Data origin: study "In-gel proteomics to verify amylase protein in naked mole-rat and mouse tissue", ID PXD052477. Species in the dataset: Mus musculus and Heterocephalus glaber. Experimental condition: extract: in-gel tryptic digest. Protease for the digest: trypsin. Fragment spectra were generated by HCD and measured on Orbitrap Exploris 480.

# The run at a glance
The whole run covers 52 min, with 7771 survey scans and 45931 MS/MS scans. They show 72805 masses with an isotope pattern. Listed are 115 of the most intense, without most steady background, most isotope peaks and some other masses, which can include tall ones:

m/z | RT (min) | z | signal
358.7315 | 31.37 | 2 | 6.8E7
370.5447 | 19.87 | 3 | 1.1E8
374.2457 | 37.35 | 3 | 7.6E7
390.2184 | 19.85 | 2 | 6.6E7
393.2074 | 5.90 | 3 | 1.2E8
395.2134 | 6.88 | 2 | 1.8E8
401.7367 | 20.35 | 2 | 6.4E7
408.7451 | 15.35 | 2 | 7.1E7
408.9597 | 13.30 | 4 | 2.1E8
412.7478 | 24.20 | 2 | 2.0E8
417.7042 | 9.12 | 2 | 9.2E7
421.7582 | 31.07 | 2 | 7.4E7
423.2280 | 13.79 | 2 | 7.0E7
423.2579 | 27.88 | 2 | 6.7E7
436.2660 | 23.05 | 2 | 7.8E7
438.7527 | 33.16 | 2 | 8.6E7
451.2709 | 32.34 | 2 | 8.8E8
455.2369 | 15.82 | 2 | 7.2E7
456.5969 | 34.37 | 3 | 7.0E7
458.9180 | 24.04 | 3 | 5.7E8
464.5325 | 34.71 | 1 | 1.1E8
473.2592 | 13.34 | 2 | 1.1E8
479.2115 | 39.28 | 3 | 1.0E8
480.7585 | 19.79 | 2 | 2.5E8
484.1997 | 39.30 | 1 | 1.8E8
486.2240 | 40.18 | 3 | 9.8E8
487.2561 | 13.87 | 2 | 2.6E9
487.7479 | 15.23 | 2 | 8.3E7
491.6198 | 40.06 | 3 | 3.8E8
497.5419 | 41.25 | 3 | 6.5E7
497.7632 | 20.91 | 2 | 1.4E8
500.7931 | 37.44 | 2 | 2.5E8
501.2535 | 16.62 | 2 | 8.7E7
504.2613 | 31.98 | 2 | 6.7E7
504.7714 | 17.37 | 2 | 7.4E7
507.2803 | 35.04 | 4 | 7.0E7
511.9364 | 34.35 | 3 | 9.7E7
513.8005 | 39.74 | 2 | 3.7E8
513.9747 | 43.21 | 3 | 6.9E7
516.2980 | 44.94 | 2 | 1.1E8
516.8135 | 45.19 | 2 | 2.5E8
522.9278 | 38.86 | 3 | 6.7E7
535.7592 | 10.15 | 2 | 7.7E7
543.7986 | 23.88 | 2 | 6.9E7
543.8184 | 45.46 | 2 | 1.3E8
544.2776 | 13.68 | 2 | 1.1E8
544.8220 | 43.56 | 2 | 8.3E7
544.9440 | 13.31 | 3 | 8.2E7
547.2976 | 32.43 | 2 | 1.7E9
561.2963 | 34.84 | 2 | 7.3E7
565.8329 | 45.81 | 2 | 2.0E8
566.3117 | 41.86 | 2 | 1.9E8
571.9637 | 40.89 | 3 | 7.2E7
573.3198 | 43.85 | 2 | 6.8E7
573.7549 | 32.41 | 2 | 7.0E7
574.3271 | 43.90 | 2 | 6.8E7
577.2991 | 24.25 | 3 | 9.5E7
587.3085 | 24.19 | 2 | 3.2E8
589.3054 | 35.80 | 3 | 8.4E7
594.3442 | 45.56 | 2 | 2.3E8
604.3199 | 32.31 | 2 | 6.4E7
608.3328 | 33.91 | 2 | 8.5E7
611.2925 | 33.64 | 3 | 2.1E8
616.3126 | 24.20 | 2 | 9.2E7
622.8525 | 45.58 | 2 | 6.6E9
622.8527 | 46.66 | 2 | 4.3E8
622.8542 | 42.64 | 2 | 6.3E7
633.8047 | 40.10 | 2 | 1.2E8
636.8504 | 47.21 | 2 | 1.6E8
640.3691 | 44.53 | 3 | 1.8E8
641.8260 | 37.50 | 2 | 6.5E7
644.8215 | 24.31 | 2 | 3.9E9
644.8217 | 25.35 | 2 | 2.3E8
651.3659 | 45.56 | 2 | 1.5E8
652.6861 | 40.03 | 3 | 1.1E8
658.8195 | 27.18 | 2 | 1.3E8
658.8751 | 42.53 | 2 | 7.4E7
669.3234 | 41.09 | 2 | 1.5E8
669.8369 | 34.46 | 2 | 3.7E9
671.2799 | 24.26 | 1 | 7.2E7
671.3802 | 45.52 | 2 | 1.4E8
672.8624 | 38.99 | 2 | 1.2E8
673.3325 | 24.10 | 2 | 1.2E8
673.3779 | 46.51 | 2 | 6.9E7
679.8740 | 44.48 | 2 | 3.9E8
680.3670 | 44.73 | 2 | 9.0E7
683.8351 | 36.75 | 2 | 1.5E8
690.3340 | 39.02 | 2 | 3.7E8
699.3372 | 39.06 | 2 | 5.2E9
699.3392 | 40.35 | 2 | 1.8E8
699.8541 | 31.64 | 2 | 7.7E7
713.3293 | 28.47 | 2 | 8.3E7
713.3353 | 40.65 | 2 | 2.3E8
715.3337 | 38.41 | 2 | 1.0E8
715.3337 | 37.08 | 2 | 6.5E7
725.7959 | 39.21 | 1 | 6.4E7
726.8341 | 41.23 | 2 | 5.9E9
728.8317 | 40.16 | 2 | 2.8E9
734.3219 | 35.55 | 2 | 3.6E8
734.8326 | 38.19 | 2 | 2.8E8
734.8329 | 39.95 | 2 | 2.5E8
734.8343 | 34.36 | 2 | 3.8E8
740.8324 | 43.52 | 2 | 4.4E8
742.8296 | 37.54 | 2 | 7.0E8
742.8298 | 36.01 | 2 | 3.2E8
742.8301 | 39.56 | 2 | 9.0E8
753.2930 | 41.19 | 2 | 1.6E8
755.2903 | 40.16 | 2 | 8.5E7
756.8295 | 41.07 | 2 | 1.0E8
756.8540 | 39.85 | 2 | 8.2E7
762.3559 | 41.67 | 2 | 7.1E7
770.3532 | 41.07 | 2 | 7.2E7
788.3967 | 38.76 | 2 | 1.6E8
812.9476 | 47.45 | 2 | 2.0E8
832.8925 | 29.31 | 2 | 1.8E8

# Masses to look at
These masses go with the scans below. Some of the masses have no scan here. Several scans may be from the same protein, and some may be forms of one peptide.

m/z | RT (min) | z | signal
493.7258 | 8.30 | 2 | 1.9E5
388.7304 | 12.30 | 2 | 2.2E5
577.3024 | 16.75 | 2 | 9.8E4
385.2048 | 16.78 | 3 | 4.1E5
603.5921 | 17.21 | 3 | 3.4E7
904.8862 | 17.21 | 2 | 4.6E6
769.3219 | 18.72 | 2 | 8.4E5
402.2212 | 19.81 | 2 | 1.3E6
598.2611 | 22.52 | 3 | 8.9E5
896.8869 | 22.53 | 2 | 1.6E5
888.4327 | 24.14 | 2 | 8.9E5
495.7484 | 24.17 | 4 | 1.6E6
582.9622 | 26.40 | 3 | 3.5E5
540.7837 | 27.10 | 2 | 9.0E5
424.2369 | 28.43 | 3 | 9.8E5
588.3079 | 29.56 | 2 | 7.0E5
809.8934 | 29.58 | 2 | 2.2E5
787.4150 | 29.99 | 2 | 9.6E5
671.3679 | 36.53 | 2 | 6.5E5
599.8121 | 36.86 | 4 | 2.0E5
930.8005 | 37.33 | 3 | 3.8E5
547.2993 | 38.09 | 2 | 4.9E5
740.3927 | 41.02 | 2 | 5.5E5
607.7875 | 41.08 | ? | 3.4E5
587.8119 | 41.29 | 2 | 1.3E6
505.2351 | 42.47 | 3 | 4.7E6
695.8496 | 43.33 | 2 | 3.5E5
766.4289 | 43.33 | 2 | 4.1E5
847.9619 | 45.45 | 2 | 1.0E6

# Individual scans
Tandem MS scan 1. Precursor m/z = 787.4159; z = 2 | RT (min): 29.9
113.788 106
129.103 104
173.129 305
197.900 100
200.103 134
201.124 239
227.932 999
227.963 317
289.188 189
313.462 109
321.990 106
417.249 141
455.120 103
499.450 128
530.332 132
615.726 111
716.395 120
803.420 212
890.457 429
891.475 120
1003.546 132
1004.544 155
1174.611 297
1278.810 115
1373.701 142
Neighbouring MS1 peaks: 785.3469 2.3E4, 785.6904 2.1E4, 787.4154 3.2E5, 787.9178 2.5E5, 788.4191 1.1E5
First choice: TVAQGNLSSADLQAAK
Certainty: almost certain, 99%
Protein: Cytochrome b-c1 complex subunit 2, mitochondrial (LOC101707508, G5BV89, Heterocephalus glaber)
Peak annotations:
m/z 129.103: y1-H2O
m/z 173.129: a2
m/z 200.103: int(AQ)
m/z 201.124: b2
m/z 289.188: y3
m/z 417.249: y4
m/z 530.332: y5
m/z 716.395: y7
m/z 890.457: y9
m/z 1003.546: y10
m/z 1004.544: y10 M+1
m/z 1174.611: y12
m/z 1373.701: y14

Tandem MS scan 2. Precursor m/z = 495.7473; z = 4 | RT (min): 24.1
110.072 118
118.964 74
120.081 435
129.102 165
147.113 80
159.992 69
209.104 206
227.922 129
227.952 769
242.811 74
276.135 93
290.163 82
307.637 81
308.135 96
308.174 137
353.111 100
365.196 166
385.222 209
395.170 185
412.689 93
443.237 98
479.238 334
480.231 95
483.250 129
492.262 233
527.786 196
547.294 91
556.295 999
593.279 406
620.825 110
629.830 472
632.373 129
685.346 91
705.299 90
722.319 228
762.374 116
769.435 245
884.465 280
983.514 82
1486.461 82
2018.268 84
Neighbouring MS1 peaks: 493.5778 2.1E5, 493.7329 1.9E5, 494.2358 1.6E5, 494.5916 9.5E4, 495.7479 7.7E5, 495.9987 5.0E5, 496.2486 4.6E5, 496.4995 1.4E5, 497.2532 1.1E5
First choice: HAVGNNEFGAVDHERLSK
Certainty: almost certain, 99%
Protein: [Pyruvate dehydrogenase [acetyl-transferring]]-phosphatase 1, mitochondrial (Pdp1, Q3UV70, Mus musculus)
Peak annotations:
m/z 110.072: immonium H
m/z 120.081: immonium F
m/z 129.102: y1-H2O
m/z 147.113: y1
m/z 209.104: b2
m/z 276.135: int(FGA)
m/z 290.163: b3-H2O
m/z 308.174: b3
m/z 365.196: b4
m/z 385.222: y6 2+
m/z 479.238: b5
m/z 492.262: y8 2+
m/z 527.786: y9 2+
m/z 547.294: y10-H2O 2+
m/z 556.295: y10 2+
m/z 593.279: b6
m/z 620.825: y11-H2O 2+
m/z 629.830: y11 2+
m/z 632.373: y5
m/z 685.346: y12-H2O 2+
m/z 705.299: b7-NH3
m/z 722.319: b7
m/z 769.435: y6
m/z 884.465: y7
m/z 983.514: y8

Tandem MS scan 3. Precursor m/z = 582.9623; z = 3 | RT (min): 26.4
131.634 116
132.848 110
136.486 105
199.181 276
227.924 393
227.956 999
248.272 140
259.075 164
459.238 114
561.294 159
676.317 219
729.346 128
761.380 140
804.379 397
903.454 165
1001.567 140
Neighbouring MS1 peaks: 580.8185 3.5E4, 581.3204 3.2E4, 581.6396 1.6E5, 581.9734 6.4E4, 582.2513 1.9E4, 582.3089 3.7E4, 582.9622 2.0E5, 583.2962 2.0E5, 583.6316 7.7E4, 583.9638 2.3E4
First choice: ILEM[+15.9949]VNQVQDEERK
Certainty: highly likely, 90%
Protein: Endonuclease domain-containing 1 protein (GW7_18065, G5C2B3, Heterocephalus glaber)
Peak annotations:
m/z 199.181: a2
m/z 561.294: y4
m/z 676.317: y5
m/z 804.379: y6
m/z 903.454: y7

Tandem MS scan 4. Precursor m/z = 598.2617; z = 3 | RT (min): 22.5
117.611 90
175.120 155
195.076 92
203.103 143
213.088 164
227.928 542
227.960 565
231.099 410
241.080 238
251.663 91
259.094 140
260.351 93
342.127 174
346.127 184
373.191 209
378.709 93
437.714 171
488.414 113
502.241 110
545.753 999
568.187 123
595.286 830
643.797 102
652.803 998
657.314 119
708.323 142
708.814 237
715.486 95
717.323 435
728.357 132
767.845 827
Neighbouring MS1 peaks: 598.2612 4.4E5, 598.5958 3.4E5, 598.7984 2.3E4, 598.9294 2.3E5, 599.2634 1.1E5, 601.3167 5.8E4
First choice: EETEDVSEEAPMRDR
Certainty: almost certain, 99%
Protein: Sarcalumenin (Srl, A0AAX6RWF6, Heterocephalus glaber)
Peak annotations:
m/z 175.120: y1
m/z 231.099: a2
m/z 241.080: b2-H2O
m/z 259.094: b2
m/z 342.127: b3-H2O
m/z 346.127: int(TED)
m/z 373.191: y6 2+
m/z 437.714: y7 2+
m/z 502.241: y8 2+
m/z 545.753: y9 2+
m/z 595.286: y10 2+
m/z 643.797: y11-H2O 2+
m/z 652.803: y11 2+
m/z 657.314: y5-NH3
m/z 708.323: y12-H2O 2+
m/z 708.814: y12-NH3 2+
m/z 717.323: y12 2+
m/z 728.357: y6-NH3
m/z 767.845: y13 2+

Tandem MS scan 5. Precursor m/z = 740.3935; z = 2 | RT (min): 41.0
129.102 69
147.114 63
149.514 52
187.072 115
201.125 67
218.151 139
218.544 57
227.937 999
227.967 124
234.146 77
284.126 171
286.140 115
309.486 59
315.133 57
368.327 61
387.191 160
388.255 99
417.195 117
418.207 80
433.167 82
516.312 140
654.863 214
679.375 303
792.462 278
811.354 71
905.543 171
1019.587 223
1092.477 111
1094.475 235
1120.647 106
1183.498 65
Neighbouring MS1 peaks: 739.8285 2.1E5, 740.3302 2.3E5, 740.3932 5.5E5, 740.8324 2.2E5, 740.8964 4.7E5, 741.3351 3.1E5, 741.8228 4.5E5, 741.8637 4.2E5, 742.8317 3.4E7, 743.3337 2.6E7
First choice: GSNTTNLLYQAVAK
Certainty: almost certain, 99%
Protein: Cytochrome b-c1 complex subunit 2, mitochondrial (LOC101707508, G5BV89, Heterocephalus glaber)
Peak annotations:
m/z 129.102: y1-H2O
m/z 147.114: y1
m/z 201.125: y2-NH3
m/z 218.151: y2
m/z 388.255: y4
m/z 516.312: y5
m/z 679.375: y6
m/z 792.462: y7
m/z 905.543: y8
m/z 1019.587: y9
m/z 1120.647: y10

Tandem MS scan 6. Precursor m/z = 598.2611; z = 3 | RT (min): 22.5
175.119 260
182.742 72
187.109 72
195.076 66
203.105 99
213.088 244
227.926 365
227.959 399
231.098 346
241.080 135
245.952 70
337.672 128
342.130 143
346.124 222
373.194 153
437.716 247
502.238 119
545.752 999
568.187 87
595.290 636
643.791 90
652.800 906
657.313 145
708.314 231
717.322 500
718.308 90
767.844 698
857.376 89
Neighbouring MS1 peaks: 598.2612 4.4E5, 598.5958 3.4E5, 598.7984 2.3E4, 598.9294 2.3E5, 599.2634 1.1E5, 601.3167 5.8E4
Same precursor as scan 4 and at about the same time. Recurring here: that scan's y6 2+, y7 2+, y8 2+, y9 2+, y10 2+, y11 2+, y12 2+ and y13 2+.
First choice: EETEDVSEEAPMRDR
Certainty: almost certain, 99%
Protein: Sarcalumenin (Srl, A0AAX6RWF6, Heterocephalus glaber)
Peak annotations:
m/z 175.119: y1
m/z 187.109: int(VS)
m/z 231.098: a2
m/z 241.080: b2-H2O
m/z 337.672: y5 2+
m/z 342.130: b3-H2O
m/z 346.124: int(TED)
m/z 373.194: y6 2+
m/z 437.716: y7 2+
m/z 502.238: y8 2+
m/z 545.752: y9 2+
m/z 595.290: y10 2+
m/z 643.791: y11-H2O 2+
m/z 652.800: y11 2+
m/z 657.313: y5-NH3
m/z 708.314: y12-H2O 2+
m/z 717.322: y12 2+
m/z 767.844: y13 2+

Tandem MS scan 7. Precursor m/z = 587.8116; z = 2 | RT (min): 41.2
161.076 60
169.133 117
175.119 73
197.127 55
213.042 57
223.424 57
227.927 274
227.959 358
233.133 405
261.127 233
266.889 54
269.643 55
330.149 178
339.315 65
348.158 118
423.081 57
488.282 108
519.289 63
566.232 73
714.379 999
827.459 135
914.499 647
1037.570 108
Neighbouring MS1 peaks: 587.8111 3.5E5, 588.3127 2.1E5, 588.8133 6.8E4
First choice: M[+15.9949]LSLPEELAR
Certainty: almost certain, 99%
Protein: [Pyruvate dehydrogenase [acetyl-transferring]]-phosphatase 1, mitochondrial (Pdp1, Q3UV70, Mus musculus)
Peak annotations:
m/z 175.119: y1
m/z 197.127: b2-CH4SO
m/z 233.133: a2
m/z 261.127: b2
m/z 330.149: b3-H2O
m/z 348.158: b3
m/z 488.282: y4
m/z 714.379: y6
m/z 827.459: y7
m/z 914.499: y8

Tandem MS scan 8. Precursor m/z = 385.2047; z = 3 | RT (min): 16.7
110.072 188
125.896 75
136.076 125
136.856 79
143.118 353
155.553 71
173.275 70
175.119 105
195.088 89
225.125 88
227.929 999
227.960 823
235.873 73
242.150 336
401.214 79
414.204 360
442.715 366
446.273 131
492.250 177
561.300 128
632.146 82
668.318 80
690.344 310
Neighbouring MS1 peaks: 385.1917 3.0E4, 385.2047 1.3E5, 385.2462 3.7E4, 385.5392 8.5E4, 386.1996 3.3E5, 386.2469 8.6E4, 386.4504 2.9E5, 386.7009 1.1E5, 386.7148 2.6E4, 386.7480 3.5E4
First choice: AVVGHEDGTIR
Certainty: almost certain, 99%
Protein: Angio-associated migratory cell protein (Aamp, G5AZJ3, Heterocephalus glaber)
Peak annotations:
m/z 110.072: immonium H
m/z 143.118: a2
m/z 175.119: y1
m/z 195.088: int(GH)
m/z 414.204: y7 2+
m/z 442.715: y8 2+
m/z 446.273: y4
m/z 492.250: y9 2+
m/z 561.300: y5
m/z 690.344: y6

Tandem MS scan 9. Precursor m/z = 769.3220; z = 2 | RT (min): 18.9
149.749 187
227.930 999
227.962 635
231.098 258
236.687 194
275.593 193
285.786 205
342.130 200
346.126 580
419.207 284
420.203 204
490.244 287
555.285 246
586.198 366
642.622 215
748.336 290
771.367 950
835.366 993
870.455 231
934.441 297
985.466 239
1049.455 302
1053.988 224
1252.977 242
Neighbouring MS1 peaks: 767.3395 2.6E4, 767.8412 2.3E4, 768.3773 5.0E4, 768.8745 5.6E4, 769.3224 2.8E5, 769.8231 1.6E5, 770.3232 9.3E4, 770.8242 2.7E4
First choice: EETEDVSEEAPM[+15.9949]R
Certainty: highly likely, 95%
Protein: Sarcalumenin (Srl, A0AAX6RWF6, Heterocephalus glaber)
Peak annotations:
m/z 231.098: a2
m/z 342.130: b3-H2O
m/z 346.126: int(TED)
m/z 419.207: y3
m/z 490.244: y4
m/z 586.198: b5-H2O
m/z 748.336: y6
m/z 771.367: y7-CH4SO
m/z 835.366: y7
m/z 934.441: y8
m/z 985.466: y9-CH4SO
m/z 1049.455: y9

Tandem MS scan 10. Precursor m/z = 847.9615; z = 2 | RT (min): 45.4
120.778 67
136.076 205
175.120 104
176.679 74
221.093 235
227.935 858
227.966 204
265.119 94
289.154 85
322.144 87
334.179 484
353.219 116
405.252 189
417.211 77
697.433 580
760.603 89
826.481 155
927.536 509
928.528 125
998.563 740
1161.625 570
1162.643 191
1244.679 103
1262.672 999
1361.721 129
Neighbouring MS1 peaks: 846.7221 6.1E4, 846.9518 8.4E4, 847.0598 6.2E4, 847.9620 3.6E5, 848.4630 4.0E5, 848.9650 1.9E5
First choice: YGLVTYATEPNVLVR
Certainty: almost certain, 99%
Protein: Complement C2 (GW7_04801, G5C3H1, Heterocephalus glaber)
Peak annotations:
m/z 136.076: immonium Y
m/z 175.120: y1
m/z 221.093: b2
m/z 265.119: int(TY)
m/z 334.179: b3
m/z 697.433: y6
m/z 826.481: y7
m/z 927.536: y8
m/z 998.563: y9
m/z 1161.625: y10
m/z 1244.679: y11-H2O
m/z 1262.672: y11
m/z 1361.721: y12

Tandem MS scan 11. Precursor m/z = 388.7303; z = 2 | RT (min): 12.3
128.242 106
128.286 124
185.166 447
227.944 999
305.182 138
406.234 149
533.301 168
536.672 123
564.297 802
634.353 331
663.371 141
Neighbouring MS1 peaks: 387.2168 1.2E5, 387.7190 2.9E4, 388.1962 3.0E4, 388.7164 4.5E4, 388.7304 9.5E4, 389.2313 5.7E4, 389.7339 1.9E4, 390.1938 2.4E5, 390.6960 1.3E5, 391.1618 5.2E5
First choice: LVSATTGK
Certainty: almost certain, 99%
Protein: Angio-associated migratory cell protein (Aamp, G5AZJ3, Heterocephalus glaber)
Peak annotations:
m/z 185.166: a2
m/z 305.182: y3
m/z 406.234: y4
m/z 564.297: y6
m/z 663.371: y7

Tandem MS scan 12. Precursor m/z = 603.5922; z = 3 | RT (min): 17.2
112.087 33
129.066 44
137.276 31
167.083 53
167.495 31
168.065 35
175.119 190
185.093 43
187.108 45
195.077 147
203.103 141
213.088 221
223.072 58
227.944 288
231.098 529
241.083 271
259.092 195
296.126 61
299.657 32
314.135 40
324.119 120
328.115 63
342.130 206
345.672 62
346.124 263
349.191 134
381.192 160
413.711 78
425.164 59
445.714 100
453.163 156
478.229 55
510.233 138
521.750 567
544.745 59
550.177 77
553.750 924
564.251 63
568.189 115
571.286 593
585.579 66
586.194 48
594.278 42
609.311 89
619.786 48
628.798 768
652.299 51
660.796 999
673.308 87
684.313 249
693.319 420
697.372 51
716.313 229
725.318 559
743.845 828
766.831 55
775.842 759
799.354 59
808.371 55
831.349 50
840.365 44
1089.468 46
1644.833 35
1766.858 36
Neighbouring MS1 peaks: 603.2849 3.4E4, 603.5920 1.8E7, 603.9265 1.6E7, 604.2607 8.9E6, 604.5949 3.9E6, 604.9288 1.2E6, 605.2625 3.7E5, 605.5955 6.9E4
Against scan 4, this peptide measures about 15.99 Da heavier. Recurring here: scan 4's b2 and y1. Shifted by that mass, divided by the ion's charge: scan 4's y6 2+ to 381.192, y7 2+ to 445.714, y8 2+ to 510.233, y9 2+ to 553.750, y11 2+ to 660.796.
First choice: EETEDVSEEAPM[+15.9949]RDR
Certainty: almost certain, 98%
Protein: Sarcalumenin (Srl, A0AAX6RWF6, Heterocephalus glaber)
Peak annotations:
m/z 112.087: immonium R-NH3
m/z 175.119: y1
m/z 187.108: int(VS)
m/z 231.098: a2
m/z 241.083: b2-H2O
m/z 259.092: b2
m/z 328.115: int(TED-H2O)
m/z 342.130: b3-H2O
m/z 345.672: y5 2+
m/z 346.124: int(TED)
m/z 349.191: y6-CH4SO 2+
m/z 381.192: y6 2+
m/z 413.711: y7-CH4SO 2+
m/z 445.714: y7 2+
m/z 510.233: y8 2+
m/z 521.750: y9-CH4SO 2+
m/z 544.745: y9-H2O 2+
m/z 553.750: y9 2+
m/z 586.194: b5-H2O
m/z 594.278: y10-H2O 2+
m/z 628.798: y11-CH4SO 2+
m/z 660.796: y11 2+
m/z 673.308: y5-NH3
m/z 693.319: y12-CH4SO 2+
m/z 697.372: y6-CH4SO
m/z 716.313: y12-H2O 2+
m/z 725.318: y12 2+
m/z 743.845: y13-CH4SO 2+
m/z 766.831: y13-H2O 2+
m/z 775.842: y13 2+
m/z 808.371: y14-CH4SO 2+
m/z 840.365: y14 2+
m/z 1089.468: y9-NH3

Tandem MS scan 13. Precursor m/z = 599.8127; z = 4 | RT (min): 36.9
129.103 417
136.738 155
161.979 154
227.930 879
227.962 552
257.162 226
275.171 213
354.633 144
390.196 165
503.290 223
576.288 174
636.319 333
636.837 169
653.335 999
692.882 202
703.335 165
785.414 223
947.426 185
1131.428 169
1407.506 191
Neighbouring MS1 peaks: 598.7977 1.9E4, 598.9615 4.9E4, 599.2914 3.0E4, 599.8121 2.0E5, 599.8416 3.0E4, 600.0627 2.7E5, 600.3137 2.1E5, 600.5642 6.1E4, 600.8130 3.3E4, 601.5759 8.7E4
First choice: QRPVGDPFDIKTEQGPQIDQK
Certainty: highly likely, 90%
Protein: Aldehyde dehydrogenase family 1 member A3 (GW7_19281, G5ARZ0, Heterocephalus glaber)
Peak annotations:
m/z 129.103: y1-H2O
m/z 257.162: y2-H2O
m/z 275.171: y2
m/z 390.196: y3
m/z 503.290: y4
m/z 636.319: b6-NH3
m/z 653.335: b6
m/z 692.882: y12 2+
m/z 785.414: y7

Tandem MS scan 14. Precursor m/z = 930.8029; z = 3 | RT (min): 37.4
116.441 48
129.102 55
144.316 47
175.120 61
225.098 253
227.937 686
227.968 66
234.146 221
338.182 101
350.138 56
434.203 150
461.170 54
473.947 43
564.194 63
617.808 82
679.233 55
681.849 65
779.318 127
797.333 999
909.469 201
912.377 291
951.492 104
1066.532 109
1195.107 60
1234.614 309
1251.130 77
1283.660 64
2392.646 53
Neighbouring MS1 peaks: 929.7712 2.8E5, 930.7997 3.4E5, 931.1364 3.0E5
First choice: SHIEKTLM[+15.9949]LNEDKPADDYSAVLQR via the M+1 peak
Certainty: highly likely, 90%
Protein: Sarcalumenin (Srl, A0AAX6RWF6, Heterocephalus glaber)
Peak annotations:
m/z 175.120: y1
m/z 225.098: b2
m/z 338.182: b3
m/z 617.808: y11 2+
m/z 681.849: y12 2+
m/z 951.492: y8
m/z 1066.532: y9
m/z 1234.614: y11

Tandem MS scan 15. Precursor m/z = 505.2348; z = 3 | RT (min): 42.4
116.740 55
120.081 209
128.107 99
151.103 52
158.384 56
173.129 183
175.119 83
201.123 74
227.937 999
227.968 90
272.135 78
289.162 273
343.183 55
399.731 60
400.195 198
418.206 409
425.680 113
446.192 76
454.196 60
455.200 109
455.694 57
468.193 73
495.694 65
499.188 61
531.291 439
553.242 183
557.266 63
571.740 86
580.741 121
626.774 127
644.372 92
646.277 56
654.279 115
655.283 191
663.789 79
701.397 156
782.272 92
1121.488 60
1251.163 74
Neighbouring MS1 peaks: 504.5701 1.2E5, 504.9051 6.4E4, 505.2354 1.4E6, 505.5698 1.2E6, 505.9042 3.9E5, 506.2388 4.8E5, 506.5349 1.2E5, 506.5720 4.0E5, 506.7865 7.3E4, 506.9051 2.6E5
First choice: no peptide assigned

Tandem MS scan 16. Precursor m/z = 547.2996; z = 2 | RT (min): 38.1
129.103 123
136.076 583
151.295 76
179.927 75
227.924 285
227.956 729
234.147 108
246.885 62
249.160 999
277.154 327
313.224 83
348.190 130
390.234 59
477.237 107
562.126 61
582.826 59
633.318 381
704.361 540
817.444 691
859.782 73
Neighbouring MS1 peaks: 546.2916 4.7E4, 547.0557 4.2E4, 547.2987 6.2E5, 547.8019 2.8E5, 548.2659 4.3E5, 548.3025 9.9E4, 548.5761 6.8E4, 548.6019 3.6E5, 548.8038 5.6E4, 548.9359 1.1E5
First choice: not identified

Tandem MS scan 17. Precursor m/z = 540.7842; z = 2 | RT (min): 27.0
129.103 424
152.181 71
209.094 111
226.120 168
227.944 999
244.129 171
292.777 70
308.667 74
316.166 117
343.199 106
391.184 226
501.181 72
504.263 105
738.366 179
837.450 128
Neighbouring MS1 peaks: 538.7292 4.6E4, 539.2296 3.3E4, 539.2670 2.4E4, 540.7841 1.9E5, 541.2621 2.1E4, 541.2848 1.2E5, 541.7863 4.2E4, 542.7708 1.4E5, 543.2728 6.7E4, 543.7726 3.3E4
First choice: DKVSFIKDE
Certainty: almost certain, 99%
Protein: Syntaxin-binding protein 3 (GW7_20112, G5BQU8, Heterocephalus glaber)
Peak annotations:
m/z 226.120: b2-H2O
m/z 244.129: b2
m/z 343.199: b3
m/z 391.184: y3
m/z 504.263: y4
m/z 738.366: y6
m/z 837.450: y7

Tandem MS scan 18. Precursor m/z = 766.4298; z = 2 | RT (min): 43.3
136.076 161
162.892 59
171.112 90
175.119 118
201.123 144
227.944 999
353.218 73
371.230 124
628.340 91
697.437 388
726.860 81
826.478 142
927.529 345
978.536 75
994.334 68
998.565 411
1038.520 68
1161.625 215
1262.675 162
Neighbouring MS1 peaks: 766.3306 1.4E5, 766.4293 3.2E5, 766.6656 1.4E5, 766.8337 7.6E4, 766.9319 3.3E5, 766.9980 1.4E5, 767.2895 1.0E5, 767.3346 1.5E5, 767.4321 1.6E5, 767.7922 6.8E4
Relative to scan 10, this peptide measures about 163.06 Da lighter. The peaks in common include scan 10's y1, y6, y7, y8, y9, y10 and y11. Moved by the same mass: scan 10's b3 to 171.112 (b2 here).
First choice: GLVTYATEPNVLVR
Certainty: almost certain, 99%
Protein: Complement C2 (GW7_04801, G5C3H1, Heterocephalus glaber)
Peak annotations:
m/z 136.076: immonium Y
m/z 171.112: b2
m/z 175.119: y1
m/z 201.123: int(VT)
m/z 353.218: b4-H2O
m/z 371.230: b4
m/z 697.437: y6
m/z 826.478: y7
m/z 927.529: y8
m/z 998.565: y9
m/z 1161.625: y10
m/z 1262.675: y11

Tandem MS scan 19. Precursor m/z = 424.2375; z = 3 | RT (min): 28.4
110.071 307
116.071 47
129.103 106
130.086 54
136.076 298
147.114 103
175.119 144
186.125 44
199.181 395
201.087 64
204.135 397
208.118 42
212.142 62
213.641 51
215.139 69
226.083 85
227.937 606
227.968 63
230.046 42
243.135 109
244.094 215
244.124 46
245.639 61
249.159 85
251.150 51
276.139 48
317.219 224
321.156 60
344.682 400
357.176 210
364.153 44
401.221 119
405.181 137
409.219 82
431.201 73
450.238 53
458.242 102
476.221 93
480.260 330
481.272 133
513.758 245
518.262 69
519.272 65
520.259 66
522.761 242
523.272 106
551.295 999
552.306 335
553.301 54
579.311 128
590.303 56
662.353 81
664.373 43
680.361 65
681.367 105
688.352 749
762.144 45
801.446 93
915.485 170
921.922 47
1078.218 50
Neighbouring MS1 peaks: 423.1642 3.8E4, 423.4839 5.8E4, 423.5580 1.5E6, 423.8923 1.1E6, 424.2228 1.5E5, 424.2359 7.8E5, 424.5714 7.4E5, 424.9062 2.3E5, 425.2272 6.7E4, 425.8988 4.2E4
First choice: IIENLHAAAYR
Certainty: almost certain, 99%
Protein: Cytochrome b-c1 complex subunit 2, mitochondrial (LOC101707508, G5BV89, Heterocephalus glaber)
Peak annotations:
m/z 110.071: immonium H
m/z 136.076: immonium Y
m/z 175.119: y1
m/z 199.181: a2
m/z 215.139: int(IE-CO)
m/z 226.083: int(EN-H2O)
m/z 243.135: int(IE)
m/z 244.094: int(EN)
m/z 251.150: int(LH)
m/z 321.156: y2-NH3
m/z 344.682: y6 2+
m/z 357.176: int(IEN)
m/z 401.221: y7 2+
m/z 409.219: y3
m/z 458.242: y8 2+
m/z 480.260: y4
m/z 513.758: y9-H2O 2+
m/z 522.761: y9 2+
m/z 551.295: y5
m/z 579.311: y10 2+
m/z 688.352: y6
m/z 801.446: y7
m/z 915.485: y8
Looks chimeric with: M[+15.9949]KEIAEAYLGK (3+, m/z 423.56): y1 147.114, y2 204.135, b2 276.139, y3 317.219, b3 405.181, b4 518.262, y6 680.361

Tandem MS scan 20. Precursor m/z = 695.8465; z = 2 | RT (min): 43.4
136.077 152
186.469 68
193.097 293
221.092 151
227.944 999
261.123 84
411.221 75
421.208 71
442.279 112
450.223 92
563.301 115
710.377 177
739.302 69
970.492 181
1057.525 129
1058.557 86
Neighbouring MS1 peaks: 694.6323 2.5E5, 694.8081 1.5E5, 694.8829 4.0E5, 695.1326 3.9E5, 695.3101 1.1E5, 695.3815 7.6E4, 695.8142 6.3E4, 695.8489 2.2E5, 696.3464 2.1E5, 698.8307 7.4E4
First choice: GYISPYFIDTSK
Certainty: almost certain, 99%
Protein: 60 kDa heat shock protein, mitochondrial (GW7_17339, G5B2V7, Heterocephalus glaber)
Peak annotations:
m/z 136.077: immonium Y
m/z 193.097: a2
m/z 221.092: b2
m/z 261.123: int(PY)
m/z 421.208: b4
m/z 450.223: y4
m/z 563.301: y5
m/z 710.377: y6
m/z 970.492: y8
m/z 1057.525: y9

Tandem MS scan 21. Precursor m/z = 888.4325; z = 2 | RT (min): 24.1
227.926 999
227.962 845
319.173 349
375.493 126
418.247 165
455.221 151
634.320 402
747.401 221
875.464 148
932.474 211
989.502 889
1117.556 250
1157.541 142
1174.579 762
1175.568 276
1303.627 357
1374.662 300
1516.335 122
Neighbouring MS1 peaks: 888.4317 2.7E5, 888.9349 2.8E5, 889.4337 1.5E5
First choice: VGSGTAEGQGGQLSEVSGR
Certainty: almost certain, 99%
Protein: Synaptopodin 2-like protein (SYNPO2L, A0A0P6JIQ7, Heterocephalus glaber)
Peak annotations:
m/z 319.173: y3
m/z 418.247: y4
m/z 455.221: b6-H2O
m/z 634.320: y6
m/z 747.401: y7
m/z 875.464: y8
m/z 932.474: y9
m/z 989.502: y10
m/z 1117.556: y11
m/z 1157.541: y12-NH3
m/z 1174.579: y12
m/z 1303.627: y13
m/z 1374.662: y14

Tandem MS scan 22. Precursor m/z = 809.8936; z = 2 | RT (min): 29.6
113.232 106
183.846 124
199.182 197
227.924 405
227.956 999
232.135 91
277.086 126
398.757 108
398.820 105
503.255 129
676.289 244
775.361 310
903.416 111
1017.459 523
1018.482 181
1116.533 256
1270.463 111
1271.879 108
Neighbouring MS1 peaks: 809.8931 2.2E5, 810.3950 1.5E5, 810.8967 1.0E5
First choice: ILEM[+15.9949]VNQVQDEER
Certainty: highly likely, 90%
Protein: Endonuclease domain-containing 1 protein (GW7_18065, G5C2B3, Heterocephalus glaber)
Peak annotations:
m/z 199.182: a2
m/z 277.086: int(EM[+15.9949])
m/z 503.255: b4
m/z 676.289: y5
m/z 775.361: y6
m/z 903.416: y7
m/z 1017.459: y8
m/z 1116.533: y9

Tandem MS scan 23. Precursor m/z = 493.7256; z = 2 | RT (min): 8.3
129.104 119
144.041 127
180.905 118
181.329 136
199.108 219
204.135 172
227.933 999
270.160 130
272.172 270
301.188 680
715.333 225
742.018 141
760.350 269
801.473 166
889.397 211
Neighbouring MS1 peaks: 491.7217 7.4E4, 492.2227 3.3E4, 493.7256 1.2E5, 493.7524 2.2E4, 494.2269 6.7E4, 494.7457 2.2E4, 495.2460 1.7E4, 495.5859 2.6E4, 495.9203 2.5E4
First choice: PEGEDSAPGK
Certainty: highly likely, 90%
Protein: Reticulophagy receptor FAM134B isoform X2 (Retreg1, A0AAX6T0J4, Heterocephalus glaber)
Peak annotations:
m/z 199.108: a2
m/z 204.135: y2
m/z 301.188: y3
m/z 760.350: y8
m/z 889.397: y9

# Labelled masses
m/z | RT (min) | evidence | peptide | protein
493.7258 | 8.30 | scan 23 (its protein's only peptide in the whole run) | PEGEDSAPGK | Retreg1 (rests on one peptide)
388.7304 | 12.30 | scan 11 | LVSATTGK | Aamp
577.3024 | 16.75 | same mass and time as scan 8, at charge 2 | AVVGHEDGTIR | Aamp
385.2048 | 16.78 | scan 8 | AVVGHEDGTIR | Aamp
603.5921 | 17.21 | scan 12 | EETEDVSEEAPM[+15.9949]RDR | Srl
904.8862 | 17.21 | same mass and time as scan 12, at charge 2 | EETEDVSEEAPM[+15.9949]RDR | Srl
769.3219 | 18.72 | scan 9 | EETEDVSEEAPM[+15.9949]R | Srl
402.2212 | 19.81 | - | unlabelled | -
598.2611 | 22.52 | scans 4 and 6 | EETEDVSEEAPMRDR | Srl
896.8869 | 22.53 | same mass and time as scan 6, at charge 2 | EETEDVSEEAPMRDR | Srl
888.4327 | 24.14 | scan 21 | VGSGTAEGQGGQLSEVSGR | SYNPO2L
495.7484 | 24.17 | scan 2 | HAVGNNEFGAVDHERLSK | Pdp1
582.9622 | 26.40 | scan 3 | ILEM[+15.9949]VNQVQDEERK | Endonuclease domain-containing 1 protein (G5C2B3)
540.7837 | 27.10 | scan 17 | DKVSFIKDE | Syntaxin-binding protein 3 (G5BQU8)
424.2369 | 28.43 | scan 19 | IIENLHAAAYR | Cytochrome b-c1 complex subunit 2, mitochondrial (G5BV89)
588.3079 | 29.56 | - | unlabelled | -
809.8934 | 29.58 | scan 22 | ILEM[+15.9949]VNQVQDEER | Endonuclease domain-containing 1 protein (G5C2B3)
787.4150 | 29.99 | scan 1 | TVAQGNLSSADLQAAK | Cytochrome b-c1 complex subunit 2, mitochondrial (G5BV89)
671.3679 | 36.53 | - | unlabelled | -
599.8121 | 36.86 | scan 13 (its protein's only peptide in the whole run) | QRPVGDPFDIKTEQGPQIDQK | Aldehyde dehydrogenase family 1 member A3 (G5ARZ0) (rests on one peptide)
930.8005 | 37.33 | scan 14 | SHIEKTLM[+15.9949]LNEDKPADDYSAVLQR via the M+1 peak | Srl
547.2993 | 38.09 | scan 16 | unlabelled | -
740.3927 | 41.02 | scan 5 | GSNTTNLLYQAVAK | Cytochrome b-c1 complex subunit 2, mitochondrial (G5BV89)
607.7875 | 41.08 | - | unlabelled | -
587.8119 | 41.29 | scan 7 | M[+15.9949]LSLPEELAR | Pdp1
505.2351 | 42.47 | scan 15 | unlabelled | -
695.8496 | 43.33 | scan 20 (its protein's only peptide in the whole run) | GYISPYFIDTSK | 60 kDa heat shock protein, mitochondrial (G5B2V7) (rests on one peptide)
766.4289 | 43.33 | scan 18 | GLVTYATEPNVLVR | Complement C2 (G5C3H1)
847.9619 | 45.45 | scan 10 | YGLVTYATEPNVLVR | Complement C2 (G5C3H1)

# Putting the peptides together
- Scans 1, 5 and 19: 3 peptides of Cytochrome b-c1 complex subunit 2, mitochondrial (LOC101707508, G5BV89, Heterocephalus glaber). These scans cover residues 173-183, 302-315 and 360-375 of its 453 residues.
- Scans 2 and 7: 2 peptides of [Pyruvate dehydrogenase [acetyl-transferring]]-phosphatase 1, mitochondrial (Pdp1, Q3UV70, Mus musculus). These scans cover residues 485-512 of its 538 residues.
- Scans 3 and 22: 2 peptides of Endonuclease domain-containing 1 protein (GW7_18065, G5C2B3, Heterocephalus glaber). These scans cover residues 283-296 of its 501 residues.
- Scans 4, 6, 9, 12 and 14: 3 peptides of Sarcalumenin (Srl, A0AAX6RWF6, Heterocephalus glaber). These scans cover residues 516-554 of its 968 residues.
- Scans 8 and 11: 2 peptides of Angio-associated migratory cell protein (Aamp, G5AZJ3, Heterocephalus glaber). These scans cover residues 232-242 and 288-295 of its 436 residues.
- Scans 10 and 18: 2 peptides of Complement C2 (GW7_04801, G5C3H1, Heterocephalus glaber). These scans cover residues 760-774 of its 1215 residues.